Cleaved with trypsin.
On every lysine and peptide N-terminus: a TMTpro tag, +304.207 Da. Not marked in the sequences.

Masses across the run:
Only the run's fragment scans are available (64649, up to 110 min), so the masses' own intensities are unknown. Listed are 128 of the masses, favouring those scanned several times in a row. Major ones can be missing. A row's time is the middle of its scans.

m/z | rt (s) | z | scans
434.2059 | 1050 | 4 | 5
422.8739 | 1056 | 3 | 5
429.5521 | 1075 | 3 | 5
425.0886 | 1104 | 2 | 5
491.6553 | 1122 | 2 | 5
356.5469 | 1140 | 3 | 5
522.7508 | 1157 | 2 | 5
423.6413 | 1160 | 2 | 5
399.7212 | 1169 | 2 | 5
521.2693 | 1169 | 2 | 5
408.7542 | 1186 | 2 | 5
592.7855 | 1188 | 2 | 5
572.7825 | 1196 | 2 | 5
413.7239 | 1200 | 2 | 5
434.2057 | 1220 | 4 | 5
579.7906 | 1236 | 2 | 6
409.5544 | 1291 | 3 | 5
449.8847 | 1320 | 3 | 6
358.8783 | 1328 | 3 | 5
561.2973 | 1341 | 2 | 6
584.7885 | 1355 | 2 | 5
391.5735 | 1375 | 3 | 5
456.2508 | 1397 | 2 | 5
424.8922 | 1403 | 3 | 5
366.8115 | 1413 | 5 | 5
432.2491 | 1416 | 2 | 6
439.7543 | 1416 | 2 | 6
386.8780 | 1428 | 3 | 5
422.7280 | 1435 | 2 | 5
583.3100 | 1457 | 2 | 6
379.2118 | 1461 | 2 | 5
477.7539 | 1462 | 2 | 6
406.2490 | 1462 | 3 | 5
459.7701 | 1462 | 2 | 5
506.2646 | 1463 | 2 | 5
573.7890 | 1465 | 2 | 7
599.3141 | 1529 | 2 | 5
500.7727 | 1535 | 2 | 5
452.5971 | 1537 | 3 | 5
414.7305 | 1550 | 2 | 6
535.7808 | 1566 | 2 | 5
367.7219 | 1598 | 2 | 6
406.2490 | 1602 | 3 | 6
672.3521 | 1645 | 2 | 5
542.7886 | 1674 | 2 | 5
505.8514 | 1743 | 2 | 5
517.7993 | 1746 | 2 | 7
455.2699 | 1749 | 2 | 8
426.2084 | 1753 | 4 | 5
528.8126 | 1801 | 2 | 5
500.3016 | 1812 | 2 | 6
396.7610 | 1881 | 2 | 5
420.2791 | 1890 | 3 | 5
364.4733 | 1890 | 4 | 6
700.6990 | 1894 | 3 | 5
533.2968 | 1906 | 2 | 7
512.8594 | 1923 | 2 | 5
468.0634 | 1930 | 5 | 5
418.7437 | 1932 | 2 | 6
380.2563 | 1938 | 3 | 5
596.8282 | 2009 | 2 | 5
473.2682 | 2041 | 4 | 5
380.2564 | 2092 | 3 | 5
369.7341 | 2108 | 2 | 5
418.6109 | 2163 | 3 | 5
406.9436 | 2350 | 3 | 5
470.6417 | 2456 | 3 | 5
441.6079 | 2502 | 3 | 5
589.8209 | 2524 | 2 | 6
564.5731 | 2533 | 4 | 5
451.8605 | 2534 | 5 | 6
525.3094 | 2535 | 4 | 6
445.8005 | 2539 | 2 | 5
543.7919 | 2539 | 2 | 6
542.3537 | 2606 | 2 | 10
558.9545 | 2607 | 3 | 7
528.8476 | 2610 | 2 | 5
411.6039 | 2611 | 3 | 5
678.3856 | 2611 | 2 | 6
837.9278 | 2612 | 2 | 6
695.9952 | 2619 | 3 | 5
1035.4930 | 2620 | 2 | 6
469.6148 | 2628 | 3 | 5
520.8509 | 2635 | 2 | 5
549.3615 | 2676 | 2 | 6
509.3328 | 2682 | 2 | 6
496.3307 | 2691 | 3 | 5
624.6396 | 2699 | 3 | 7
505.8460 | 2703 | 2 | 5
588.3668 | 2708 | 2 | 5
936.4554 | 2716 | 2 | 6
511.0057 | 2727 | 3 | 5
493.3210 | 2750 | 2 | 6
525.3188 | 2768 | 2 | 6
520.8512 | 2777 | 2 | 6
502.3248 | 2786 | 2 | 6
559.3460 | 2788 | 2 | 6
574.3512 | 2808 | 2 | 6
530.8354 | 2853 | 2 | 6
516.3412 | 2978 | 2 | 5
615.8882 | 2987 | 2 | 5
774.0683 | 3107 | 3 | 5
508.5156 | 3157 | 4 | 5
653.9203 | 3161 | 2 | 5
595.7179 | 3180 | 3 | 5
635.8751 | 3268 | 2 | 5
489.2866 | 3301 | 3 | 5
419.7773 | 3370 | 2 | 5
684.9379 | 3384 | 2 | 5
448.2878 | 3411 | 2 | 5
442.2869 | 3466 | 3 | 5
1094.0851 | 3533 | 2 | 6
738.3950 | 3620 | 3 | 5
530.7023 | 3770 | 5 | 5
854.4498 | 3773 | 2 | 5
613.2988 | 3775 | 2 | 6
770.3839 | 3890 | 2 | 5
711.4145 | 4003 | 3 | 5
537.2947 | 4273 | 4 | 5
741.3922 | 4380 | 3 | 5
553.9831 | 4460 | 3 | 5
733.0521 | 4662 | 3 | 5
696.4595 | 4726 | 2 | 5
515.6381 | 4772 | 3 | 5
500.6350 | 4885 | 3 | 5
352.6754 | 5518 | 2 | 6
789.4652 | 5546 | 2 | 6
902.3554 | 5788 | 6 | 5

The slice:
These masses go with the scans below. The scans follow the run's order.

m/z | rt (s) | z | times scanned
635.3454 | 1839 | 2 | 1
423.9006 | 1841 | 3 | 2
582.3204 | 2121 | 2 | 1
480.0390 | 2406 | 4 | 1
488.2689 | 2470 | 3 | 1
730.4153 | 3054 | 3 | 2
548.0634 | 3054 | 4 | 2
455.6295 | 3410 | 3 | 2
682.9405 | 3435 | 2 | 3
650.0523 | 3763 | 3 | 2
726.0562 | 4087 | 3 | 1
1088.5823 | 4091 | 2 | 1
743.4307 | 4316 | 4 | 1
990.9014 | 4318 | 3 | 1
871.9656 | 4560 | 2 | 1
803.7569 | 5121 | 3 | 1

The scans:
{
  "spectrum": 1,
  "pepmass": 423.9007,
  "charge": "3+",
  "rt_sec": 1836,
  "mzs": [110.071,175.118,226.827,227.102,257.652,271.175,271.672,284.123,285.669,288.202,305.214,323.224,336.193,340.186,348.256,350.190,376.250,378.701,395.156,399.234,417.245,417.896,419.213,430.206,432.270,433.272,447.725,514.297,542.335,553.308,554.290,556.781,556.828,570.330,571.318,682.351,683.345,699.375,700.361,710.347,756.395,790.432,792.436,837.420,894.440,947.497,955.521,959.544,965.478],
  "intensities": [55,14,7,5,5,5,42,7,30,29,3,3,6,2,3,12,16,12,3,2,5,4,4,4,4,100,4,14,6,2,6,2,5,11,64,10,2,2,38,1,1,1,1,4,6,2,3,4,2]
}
Plausible peptides: {"AGHEGPELR": "99%"}
Peak identities: 110.071 immonium H, 175.118 y1, 227.102 int(PE), 257.652 y4^2+, 271.175 y2-NH3, 284.123 int(EGP), 285.669 b3^2+, 288.202 y2, 305.214 intact tag, 340.186 int(PEL), 348.256 a1, 350.190 b4^2+, 376.250 b1, 378.701 b5^2+, 399.234 y3-H2O, 417.245 y3, 417.896 prec-H2O^3+, 419.213 y7^2+, 433.272 b2, 447.725 y8^2+, 514.297 y4, 542.335 a3, 553.308 y5-H2O, 554.290 y5-NH3, 570.330 b3, 571.318 y5, 682.351 y6-H2O, 699.375 b4, 700.361 y6, 756.395 b5, 837.420 y7, 894.440 y8

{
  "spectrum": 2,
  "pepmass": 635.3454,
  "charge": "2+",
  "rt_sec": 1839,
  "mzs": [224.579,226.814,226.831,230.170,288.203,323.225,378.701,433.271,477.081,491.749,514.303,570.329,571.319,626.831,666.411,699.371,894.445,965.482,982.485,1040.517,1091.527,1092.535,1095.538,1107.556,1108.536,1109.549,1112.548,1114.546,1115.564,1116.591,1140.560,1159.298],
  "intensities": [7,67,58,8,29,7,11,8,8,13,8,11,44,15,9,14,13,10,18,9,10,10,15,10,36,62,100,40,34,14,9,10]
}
Same neutral mass as scan 1, in a different charge state and at about the same time. The peaks in common include that scan's b2, b3, b4, b5^2+, y2, y4, y5 and y8.
Plausible peptides: {"AGHEGPELR": "99%"}
Peak identities: 288.203 y2, 378.701 b5^2+, 433.271 b2, 491.749 b7^2+, 514.303 y4, 570.329 b3, 571.319 y5, 626.831 prec-NH3^2+, 699.371 b4, 894.445 y8, 982.485 b7

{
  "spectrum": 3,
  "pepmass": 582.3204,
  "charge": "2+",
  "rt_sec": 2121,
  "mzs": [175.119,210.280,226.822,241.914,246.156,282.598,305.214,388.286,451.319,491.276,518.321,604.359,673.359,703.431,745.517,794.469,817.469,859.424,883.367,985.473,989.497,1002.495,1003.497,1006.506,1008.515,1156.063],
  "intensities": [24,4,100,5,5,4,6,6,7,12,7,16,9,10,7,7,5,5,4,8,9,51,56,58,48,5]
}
Plausible peptides: {"GEIVNGDR": "80%", "something else": "20%"}
Peak identities: 175.119 y1, 305.214 intact tag, 491.276 b2, 604.359 b3, 673.359 y6, 703.431 b4, 817.469 b5

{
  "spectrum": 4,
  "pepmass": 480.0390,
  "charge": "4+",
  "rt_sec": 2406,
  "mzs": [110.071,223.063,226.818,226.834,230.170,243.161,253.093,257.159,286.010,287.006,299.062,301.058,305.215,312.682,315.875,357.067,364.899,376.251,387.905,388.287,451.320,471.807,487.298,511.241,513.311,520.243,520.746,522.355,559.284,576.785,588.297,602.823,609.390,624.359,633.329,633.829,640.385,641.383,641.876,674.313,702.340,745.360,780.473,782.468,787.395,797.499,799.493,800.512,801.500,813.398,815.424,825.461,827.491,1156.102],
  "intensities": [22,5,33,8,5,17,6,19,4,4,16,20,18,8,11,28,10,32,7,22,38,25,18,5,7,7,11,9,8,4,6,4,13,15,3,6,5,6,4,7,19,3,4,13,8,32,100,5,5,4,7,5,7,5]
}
Plausible peptides: {"AHKFSESAK": "99%"}
Peak identities: 110.071 immonium H, 257.159 b2^2+, 305.215 intact tag, 315.875 b3^3+, 364.899 b4^3+, 376.251 b1, 451.320 y1, 513.311 b2, 522.355 y2, 609.390 y3, 825.461 y5

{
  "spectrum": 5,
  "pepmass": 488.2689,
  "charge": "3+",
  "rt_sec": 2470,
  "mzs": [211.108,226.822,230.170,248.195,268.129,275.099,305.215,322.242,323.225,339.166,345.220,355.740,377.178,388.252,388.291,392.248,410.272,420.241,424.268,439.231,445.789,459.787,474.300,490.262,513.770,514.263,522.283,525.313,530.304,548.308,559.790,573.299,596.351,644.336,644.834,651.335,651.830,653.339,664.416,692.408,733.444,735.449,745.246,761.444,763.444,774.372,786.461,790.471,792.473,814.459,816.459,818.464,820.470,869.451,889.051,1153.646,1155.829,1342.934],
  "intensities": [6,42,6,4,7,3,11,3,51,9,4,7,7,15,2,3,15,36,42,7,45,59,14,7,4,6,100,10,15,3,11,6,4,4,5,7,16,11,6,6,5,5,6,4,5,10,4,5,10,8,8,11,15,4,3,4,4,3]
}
Plausible peptides: {"DIREDANLGR": "95%"}
Peak identities: 305.215 intact tag, 345.220 y3, 392.248 a1, 420.241 b1, 513.770 y9-NH3^2+, 514.263 int(IRED), 522.283 y9^2+, 530.304 y5, 559.790 b7^2+, 774.372 y7, 790.471 a4, 818.464 b4

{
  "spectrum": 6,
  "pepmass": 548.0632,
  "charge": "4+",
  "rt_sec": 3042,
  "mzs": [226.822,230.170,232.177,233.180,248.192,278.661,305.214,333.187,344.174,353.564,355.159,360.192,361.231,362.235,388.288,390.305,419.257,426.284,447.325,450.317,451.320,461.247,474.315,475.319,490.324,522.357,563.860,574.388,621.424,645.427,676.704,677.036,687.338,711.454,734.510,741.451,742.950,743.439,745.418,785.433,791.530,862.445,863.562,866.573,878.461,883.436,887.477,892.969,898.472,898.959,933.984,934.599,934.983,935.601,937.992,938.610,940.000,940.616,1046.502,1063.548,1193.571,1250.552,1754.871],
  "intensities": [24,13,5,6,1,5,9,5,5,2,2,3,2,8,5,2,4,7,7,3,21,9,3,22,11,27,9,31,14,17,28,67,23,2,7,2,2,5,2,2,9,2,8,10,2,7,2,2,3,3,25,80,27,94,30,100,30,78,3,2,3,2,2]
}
Plausible peptides: {"IKEFYGRPEQASR": "90%"}
Peak identities: 305.214 intact tag, 333.187 y3, 344.174 y6^2+, 390.305 a1, 461.247 y4, 490.324 b3^2+, 563.860 b4^2+, 687.338 y6, 742.950 b7-H2O^2+, 743.439 b7-NH3^2+, 883.436 y8-NH3, 1046.502 y9-NH3, 1193.571 y10-NH3

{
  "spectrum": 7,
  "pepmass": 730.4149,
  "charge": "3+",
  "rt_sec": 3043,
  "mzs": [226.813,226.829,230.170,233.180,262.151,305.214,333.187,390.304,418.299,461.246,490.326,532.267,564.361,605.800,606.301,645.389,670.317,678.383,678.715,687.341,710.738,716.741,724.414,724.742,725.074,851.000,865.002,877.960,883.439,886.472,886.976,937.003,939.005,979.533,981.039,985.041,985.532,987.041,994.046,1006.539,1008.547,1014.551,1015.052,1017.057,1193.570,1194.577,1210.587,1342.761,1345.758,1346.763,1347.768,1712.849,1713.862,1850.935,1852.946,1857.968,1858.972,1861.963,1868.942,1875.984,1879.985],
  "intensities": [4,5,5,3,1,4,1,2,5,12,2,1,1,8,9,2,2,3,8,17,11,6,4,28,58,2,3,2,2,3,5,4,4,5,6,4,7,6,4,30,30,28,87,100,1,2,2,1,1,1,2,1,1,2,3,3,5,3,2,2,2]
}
The same neutral mass as scan 6, at another charge and at about the same time. Recurring here: scan 6's b3^2+, y3, y4 and y6.
Plausible peptides: {"IKEFYGRPEQASR": "99%"}
Peak identities: 262.151 y2, 305.214 intact tag, 333.187 y3, 390.304 a1, 418.299 b1, 461.246 y4, 490.326 b3^2+, 532.267 y9^2+, 605.800 y10^2+, 606.301 y10^2+ 13C, 645.389 b5^2+, 670.317 y11^2+, 687.341 y6, 724.414 prec-H2O^3+, 724.742 prec-NH3^3+, 725.074 prec-NH3^3+ 13C, 865.002 b9^2+, 877.960 y12-NH3^2+, 883.439 y8-NH3, 886.472 y12^2+, 886.976 y12^2+ 13C, 1193.570 y10-NH3, 1194.577 y10-NH3 13C, 1210.587 y10

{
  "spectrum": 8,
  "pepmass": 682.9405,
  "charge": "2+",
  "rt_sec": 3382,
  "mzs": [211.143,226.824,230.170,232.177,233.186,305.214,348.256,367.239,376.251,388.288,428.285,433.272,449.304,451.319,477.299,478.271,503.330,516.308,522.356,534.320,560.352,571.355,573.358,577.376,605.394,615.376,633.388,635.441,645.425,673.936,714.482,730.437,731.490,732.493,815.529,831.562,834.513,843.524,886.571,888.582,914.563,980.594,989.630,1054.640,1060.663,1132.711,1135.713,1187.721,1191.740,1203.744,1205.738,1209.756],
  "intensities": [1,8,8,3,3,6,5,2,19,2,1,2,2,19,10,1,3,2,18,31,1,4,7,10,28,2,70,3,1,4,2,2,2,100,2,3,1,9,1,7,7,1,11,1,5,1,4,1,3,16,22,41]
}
Plausible peptides: {"ATGVPLAK": "99%"}
Peak identities: 211.143 int(PL), 305.214 intact tag, 348.256 a1, 376.251 b1, 449.304 a2, 451.319 y1, 477.299 b2, 516.308 b3-H2O, 522.356 y2, 534.320 b3, 605.394 a4, 615.376 b4-H2O, 633.388 b4, 635.441 y3, 673.936 prec-H2O^2+, 714.482 y4-H2O, 730.437 b5, 732.493 y4, 815.529 a6, 831.562 y5, 843.524 b6, 886.571 a7, 888.582 y6, 914.563 b7, 989.630 y7

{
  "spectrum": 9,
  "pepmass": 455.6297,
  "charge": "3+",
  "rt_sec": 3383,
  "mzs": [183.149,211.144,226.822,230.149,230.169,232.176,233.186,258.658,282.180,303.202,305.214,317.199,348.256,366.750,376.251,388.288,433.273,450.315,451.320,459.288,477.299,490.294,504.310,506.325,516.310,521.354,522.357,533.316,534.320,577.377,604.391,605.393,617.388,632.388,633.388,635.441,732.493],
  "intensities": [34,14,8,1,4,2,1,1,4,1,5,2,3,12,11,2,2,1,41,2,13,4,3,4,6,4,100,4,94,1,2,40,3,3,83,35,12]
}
Same neutral mass as scan 8, at another charge and at about the same time. Recurring here: that scan's b1, b2, b3, b4, y1, y2, y3 and y4.
Plausible peptides: {"ATGVPLAK": "99%"}
Peak identities: 183.149 int(PL-CO), 211.144 int(PL), 282.180 int(PLA), 305.214 intact tag, 348.256 a1, 366.750 y4^2+, 376.251 b1, 451.320 y1, 459.288 b2-H2O, 477.299 b2, 506.325 a3, 516.310 b3-H2O, 522.357 y2, 534.320 b3, 605.393 a4, 633.388 b4, 635.441 y3, 732.493 y4

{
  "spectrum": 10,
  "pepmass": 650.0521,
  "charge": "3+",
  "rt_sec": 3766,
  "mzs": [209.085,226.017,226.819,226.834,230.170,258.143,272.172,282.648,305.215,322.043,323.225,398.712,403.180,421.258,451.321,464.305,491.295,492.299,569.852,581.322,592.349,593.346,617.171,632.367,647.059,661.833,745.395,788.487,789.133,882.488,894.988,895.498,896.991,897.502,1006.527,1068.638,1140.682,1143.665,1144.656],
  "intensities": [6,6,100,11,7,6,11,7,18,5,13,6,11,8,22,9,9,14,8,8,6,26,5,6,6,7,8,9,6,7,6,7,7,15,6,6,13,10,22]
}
Plausible peptides: unassigned

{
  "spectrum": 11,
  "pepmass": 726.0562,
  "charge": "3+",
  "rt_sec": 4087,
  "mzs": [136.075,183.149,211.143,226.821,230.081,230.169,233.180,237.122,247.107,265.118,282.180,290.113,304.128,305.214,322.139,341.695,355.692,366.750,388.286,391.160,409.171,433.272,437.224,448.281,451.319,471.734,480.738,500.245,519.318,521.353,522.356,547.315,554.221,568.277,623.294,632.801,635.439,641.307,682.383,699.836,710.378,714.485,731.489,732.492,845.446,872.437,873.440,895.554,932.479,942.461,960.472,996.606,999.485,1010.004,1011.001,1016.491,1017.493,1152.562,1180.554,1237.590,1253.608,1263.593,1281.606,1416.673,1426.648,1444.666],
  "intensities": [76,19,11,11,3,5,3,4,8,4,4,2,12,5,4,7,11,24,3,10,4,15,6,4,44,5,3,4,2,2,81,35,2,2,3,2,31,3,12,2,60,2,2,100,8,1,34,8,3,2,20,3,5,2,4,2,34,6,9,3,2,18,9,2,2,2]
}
Plausible peptides: {"QNYYSGYTYPLAK": "99%"}
Peak identities: 136.075 immonium Y, 183.149 int(PL-CO), 211.143 int(PL), 237.122 int(YT-CO), 247.107 int(YT-H2O), 265.118 int(YT), 282.180 int(PLA), 304.128 int(GYT-H2O), 305.214 intact tag, 322.139 int(GYT), 366.750 y4^2+, 409.171 int(SGYT), 433.272 b1, 448.281 y5^2+, 451.319 y1, 519.318 a2, 522.356 y2, 547.315 b2, 635.439 y3, 682.383 a3, 710.378 b3, 714.485 y4-H2O, 732.492 y4, 845.446 a4, 873.440 b4, 895.554 y5, 932.479 a5, 942.461 b5-H2O, 960.472 b5, 996.606 y6, 999.485 b6-H2O, 1017.493 b6, 1152.562 a7, 1180.554 b7, 1253.608 a8, 1263.593 b8-H2O, 1281.606 b8, 1416.673 a9, 1426.648 b9-H2O, 1444.666 b9

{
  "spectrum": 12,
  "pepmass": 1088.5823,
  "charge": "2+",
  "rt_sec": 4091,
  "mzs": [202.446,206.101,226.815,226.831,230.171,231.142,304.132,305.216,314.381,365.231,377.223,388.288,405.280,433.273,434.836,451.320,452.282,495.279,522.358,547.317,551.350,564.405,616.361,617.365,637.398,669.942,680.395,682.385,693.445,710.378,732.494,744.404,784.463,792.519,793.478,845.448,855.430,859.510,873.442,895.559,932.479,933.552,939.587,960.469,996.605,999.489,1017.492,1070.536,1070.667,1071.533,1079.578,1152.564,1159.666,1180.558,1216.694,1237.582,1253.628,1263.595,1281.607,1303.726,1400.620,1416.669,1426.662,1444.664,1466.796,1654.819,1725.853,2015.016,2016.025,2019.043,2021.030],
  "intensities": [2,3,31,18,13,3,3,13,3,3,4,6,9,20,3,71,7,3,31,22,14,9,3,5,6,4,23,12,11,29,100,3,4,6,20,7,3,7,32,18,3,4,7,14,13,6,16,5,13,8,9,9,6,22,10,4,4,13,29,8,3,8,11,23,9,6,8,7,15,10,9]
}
The same neutral mass as scan 11, at another charge and at about the same time. The peaks in common include that scan's b7, b8, b9, y1, y2, y4, y5 and y6.
Plausible peptides: {"QNYYSGYTYPLAK": "99%"}
Peak identities: 305.216 intact tag, 405.280 a1, 433.273 b1, 451.320 y1, 522.358 y2, 547.317 b2, 682.385 a3, 710.378 b3, 732.494 y4, 845.448 a4, 855.430 b4-H2O, 873.442 b4, 895.559 y5, 932.479 a5, 960.469 b5, 996.605 y6, 999.489 b6-H2O, 1017.492 b6, 1079.578 prec-H2O^2+, 1152.564 a7, 1159.666 y7, 1180.558 b7, 1216.694 y8, 1263.595 b8-H2O, 1281.607 b8, 1303.726 y9, 1416.669 a9, 1426.662 b9-H2O, 1444.664 b9, 1466.796 y10, 1654.819 b11, 1725.853 b12

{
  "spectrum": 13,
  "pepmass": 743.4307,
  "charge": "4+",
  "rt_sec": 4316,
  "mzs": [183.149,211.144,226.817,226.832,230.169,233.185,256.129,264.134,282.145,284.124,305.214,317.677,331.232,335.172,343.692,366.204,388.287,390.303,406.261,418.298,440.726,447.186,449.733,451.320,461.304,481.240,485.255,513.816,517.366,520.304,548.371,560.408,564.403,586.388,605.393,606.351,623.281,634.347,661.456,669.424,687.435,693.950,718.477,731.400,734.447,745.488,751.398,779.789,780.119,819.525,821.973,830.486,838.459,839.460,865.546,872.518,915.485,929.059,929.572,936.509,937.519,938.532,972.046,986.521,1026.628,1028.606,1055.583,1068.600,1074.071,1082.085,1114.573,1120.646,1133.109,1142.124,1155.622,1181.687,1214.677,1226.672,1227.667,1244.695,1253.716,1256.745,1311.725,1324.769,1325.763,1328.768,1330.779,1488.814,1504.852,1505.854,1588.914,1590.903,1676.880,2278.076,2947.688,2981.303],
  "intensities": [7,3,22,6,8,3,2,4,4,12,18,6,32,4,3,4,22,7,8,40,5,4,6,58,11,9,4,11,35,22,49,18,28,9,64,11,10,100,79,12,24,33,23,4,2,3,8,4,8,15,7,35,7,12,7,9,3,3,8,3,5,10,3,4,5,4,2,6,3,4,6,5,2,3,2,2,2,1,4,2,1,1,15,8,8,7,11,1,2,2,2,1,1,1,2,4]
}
Plausible peptides: {"TNNPPSAQIKPGEYGFPLK": "90%"}
Peak identities: 183.149 int(PL-CO), 211.144 int(PL), 256.129 int(PSA), 264.134 int(PPS-H2O), 282.145 int(PPS), 284.124 int(PGE), 305.214 intact tag, 331.232 y3^2+, 406.261 b1, 447.186 int(PGEY), 451.320 y1, 481.240 int(PPSAQ), 520.304 b2, 564.403 y2, 606.351 a3, 634.347 b3, 661.456 y3, 731.400 b4, 745.488 int(AQIK), 779.789 y16^3+, 780.119 y16^3+ 13C, 821.973 b10-NH3^2+, 830.486 b10^2+, 865.546 y5, 872.518 y10^2+, 915.485 b6, 929.059 y11^2+, 929.572 int(PSAQIK), 972.046 b13^2+, 986.521 b7, 1028.606 y6, 1082.085 b15^2+, 1114.573 b8, 1120.646 y15^2+, 1155.622 b16^2+, 1214.677 y8, 1227.667 b9, 1311.725 y9

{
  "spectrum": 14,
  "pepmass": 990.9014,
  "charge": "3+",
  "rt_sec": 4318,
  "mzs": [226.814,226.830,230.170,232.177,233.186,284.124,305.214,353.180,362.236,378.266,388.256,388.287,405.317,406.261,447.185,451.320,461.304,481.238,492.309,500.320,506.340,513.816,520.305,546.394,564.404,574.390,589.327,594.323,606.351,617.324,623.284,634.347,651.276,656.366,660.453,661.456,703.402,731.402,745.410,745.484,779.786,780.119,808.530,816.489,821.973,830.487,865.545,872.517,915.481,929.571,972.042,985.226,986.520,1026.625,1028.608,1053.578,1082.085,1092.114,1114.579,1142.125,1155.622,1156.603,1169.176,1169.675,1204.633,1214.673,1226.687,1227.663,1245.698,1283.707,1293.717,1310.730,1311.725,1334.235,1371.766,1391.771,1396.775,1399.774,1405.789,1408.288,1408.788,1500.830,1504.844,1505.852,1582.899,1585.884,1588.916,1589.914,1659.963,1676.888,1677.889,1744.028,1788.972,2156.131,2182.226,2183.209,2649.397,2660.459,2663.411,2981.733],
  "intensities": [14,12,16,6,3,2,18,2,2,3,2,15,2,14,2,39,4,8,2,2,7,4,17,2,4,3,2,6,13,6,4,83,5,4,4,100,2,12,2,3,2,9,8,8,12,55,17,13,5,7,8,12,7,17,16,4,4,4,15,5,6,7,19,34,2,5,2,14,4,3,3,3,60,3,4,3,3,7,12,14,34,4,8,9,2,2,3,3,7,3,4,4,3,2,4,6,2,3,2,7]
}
The same neutral mass as scan 13, in a different charge state and at about the same time. Shared peaks include scan 13's y2, y3, y5, y6, y8, y9, y10^2+ and y16^3+.
Plausible peptides: {"TNNPPSAQIKPGEYGFPLK": "99%"}
Peak identities: 284.124 int(PGE), 305.214 intact tag, 353.180 int(PPSA), 378.266 a1, 406.261 b1, 447.185 int(PGEY), 451.320 y1, 481.238 int(PPSAQ), 492.309 a2, 520.305 b2, 546.394 y2-H2O, 564.404 y2, 594.323 int(PPSAQI), 606.351 a3, 617.324 b3-NH3, 634.347 b3, 651.276 int(PGEYGF), 656.366 y9^2+, 661.456 y3, 703.402 a4, 731.402 b4, 745.484 int(AQIK), 779.786 y16^3+, 808.530 y4, 821.973 b10-NH3^2+, 830.487 b10^2+, 865.545 y5, 872.517 y10^2+, 915.481 b6, 929.571 int(PSAQIK), 972.042 b13^2+, 985.226 prec-NH3^3+, 986.520 b7, 1028.608 y6, 1053.578 b14^2+, 1082.085 b15^2+, 1114.579 b8, 1155.622 b16^2+, 1169.176 y16^2+, 1169.675 y16^2+ 13C, 1214.673 y8, 1227.663 b9, 1293.717 y9-H2O, 1311.725 y9, 1659.963 b10, 1744.028 y10

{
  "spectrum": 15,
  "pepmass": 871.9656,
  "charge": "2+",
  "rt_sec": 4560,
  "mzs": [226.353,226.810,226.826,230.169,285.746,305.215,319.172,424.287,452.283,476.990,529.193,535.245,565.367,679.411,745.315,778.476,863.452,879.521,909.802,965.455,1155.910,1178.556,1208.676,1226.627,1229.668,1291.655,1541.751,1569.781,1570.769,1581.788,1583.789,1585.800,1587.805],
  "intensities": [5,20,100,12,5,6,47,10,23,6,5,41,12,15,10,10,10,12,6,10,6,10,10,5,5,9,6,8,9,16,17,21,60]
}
Plausible peptides: {"FLNVTLTDTDSGR": "99%"}
Peak identities: 305.215 intact tag, 319.172 y3, 424.287 a1, 452.283 b1, 535.245 y5, 565.367 b2, 679.411 b3, 778.476 b4, 863.452 prec-NH3^2+, 879.521 b5, 965.455 y9, 1178.556 y11, 1208.676 b8, 1291.655 y12

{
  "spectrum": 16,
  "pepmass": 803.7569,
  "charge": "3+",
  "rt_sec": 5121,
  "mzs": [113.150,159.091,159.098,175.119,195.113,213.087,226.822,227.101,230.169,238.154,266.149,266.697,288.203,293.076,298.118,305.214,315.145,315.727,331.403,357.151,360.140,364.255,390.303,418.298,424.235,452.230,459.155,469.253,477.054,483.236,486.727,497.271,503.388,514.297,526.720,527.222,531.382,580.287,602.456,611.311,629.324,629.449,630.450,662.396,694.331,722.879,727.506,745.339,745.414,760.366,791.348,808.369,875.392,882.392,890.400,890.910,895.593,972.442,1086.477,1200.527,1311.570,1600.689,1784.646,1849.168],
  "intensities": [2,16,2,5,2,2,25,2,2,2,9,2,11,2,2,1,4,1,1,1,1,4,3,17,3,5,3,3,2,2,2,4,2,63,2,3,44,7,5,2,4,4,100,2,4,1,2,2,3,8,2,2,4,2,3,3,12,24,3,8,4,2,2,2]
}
Plausible peptides: {"LLVPPAWQNNPDMDPELR": "99%"}
Peak identities: 159.091 immonium W, 175.119 y1, 195.113 int(PP), 213.087 int(PD), 227.101 int(PE), 266.149 int(PPA), 288.203 y2, 305.214 intact tag, 315.145 int(WQ), 357.151 int(QNN), 390.303 a1, 418.298 b1, 452.230 int(PPAW), 459.155 int(PDMD), 483.236 int(PAWQ), 486.727 y8^2+, 497.271 y4-NH3, 503.388 a2, 514.297 y4, 531.382 b2, 580.287 int(PPAWQ), 602.456 a3, 611.311 y5-H2O, 629.324 y5, 630.450 b3, 694.331 int(PPAWQN), 727.506 b4, 760.366 y6, 875.392 y7, 890.400 y15^2+, 895.593 b6, 972.442 y8, 1086.477 y9, 1200.527 y10, 1311.570 y11-NH3

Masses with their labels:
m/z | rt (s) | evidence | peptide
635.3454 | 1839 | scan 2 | AGHEGPELR
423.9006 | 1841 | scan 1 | AGHEGPELR
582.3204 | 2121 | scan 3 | GEIVNGDR (uncertain)
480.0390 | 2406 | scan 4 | AHKFSESAK
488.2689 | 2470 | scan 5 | DIREDANLGR
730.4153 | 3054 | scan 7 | IKEFYGRPEQASR
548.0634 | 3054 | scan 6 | IKEFYGRPEQASR
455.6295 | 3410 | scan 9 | ATGVPLAK
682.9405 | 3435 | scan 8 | ATGVPLAK
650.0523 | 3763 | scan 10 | unknown
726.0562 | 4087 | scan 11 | QNYYSGYTYPLAK
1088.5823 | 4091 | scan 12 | QNYYSGYTYPLAK
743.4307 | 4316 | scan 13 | TNNPPSAQIKPGEYGFPLK
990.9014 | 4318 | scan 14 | TNNPPSAQIKPGEYGFPLK
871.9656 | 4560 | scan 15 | FLNVTLTDTDSGR
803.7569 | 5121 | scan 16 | LLVPPAWQNNPDMDPELR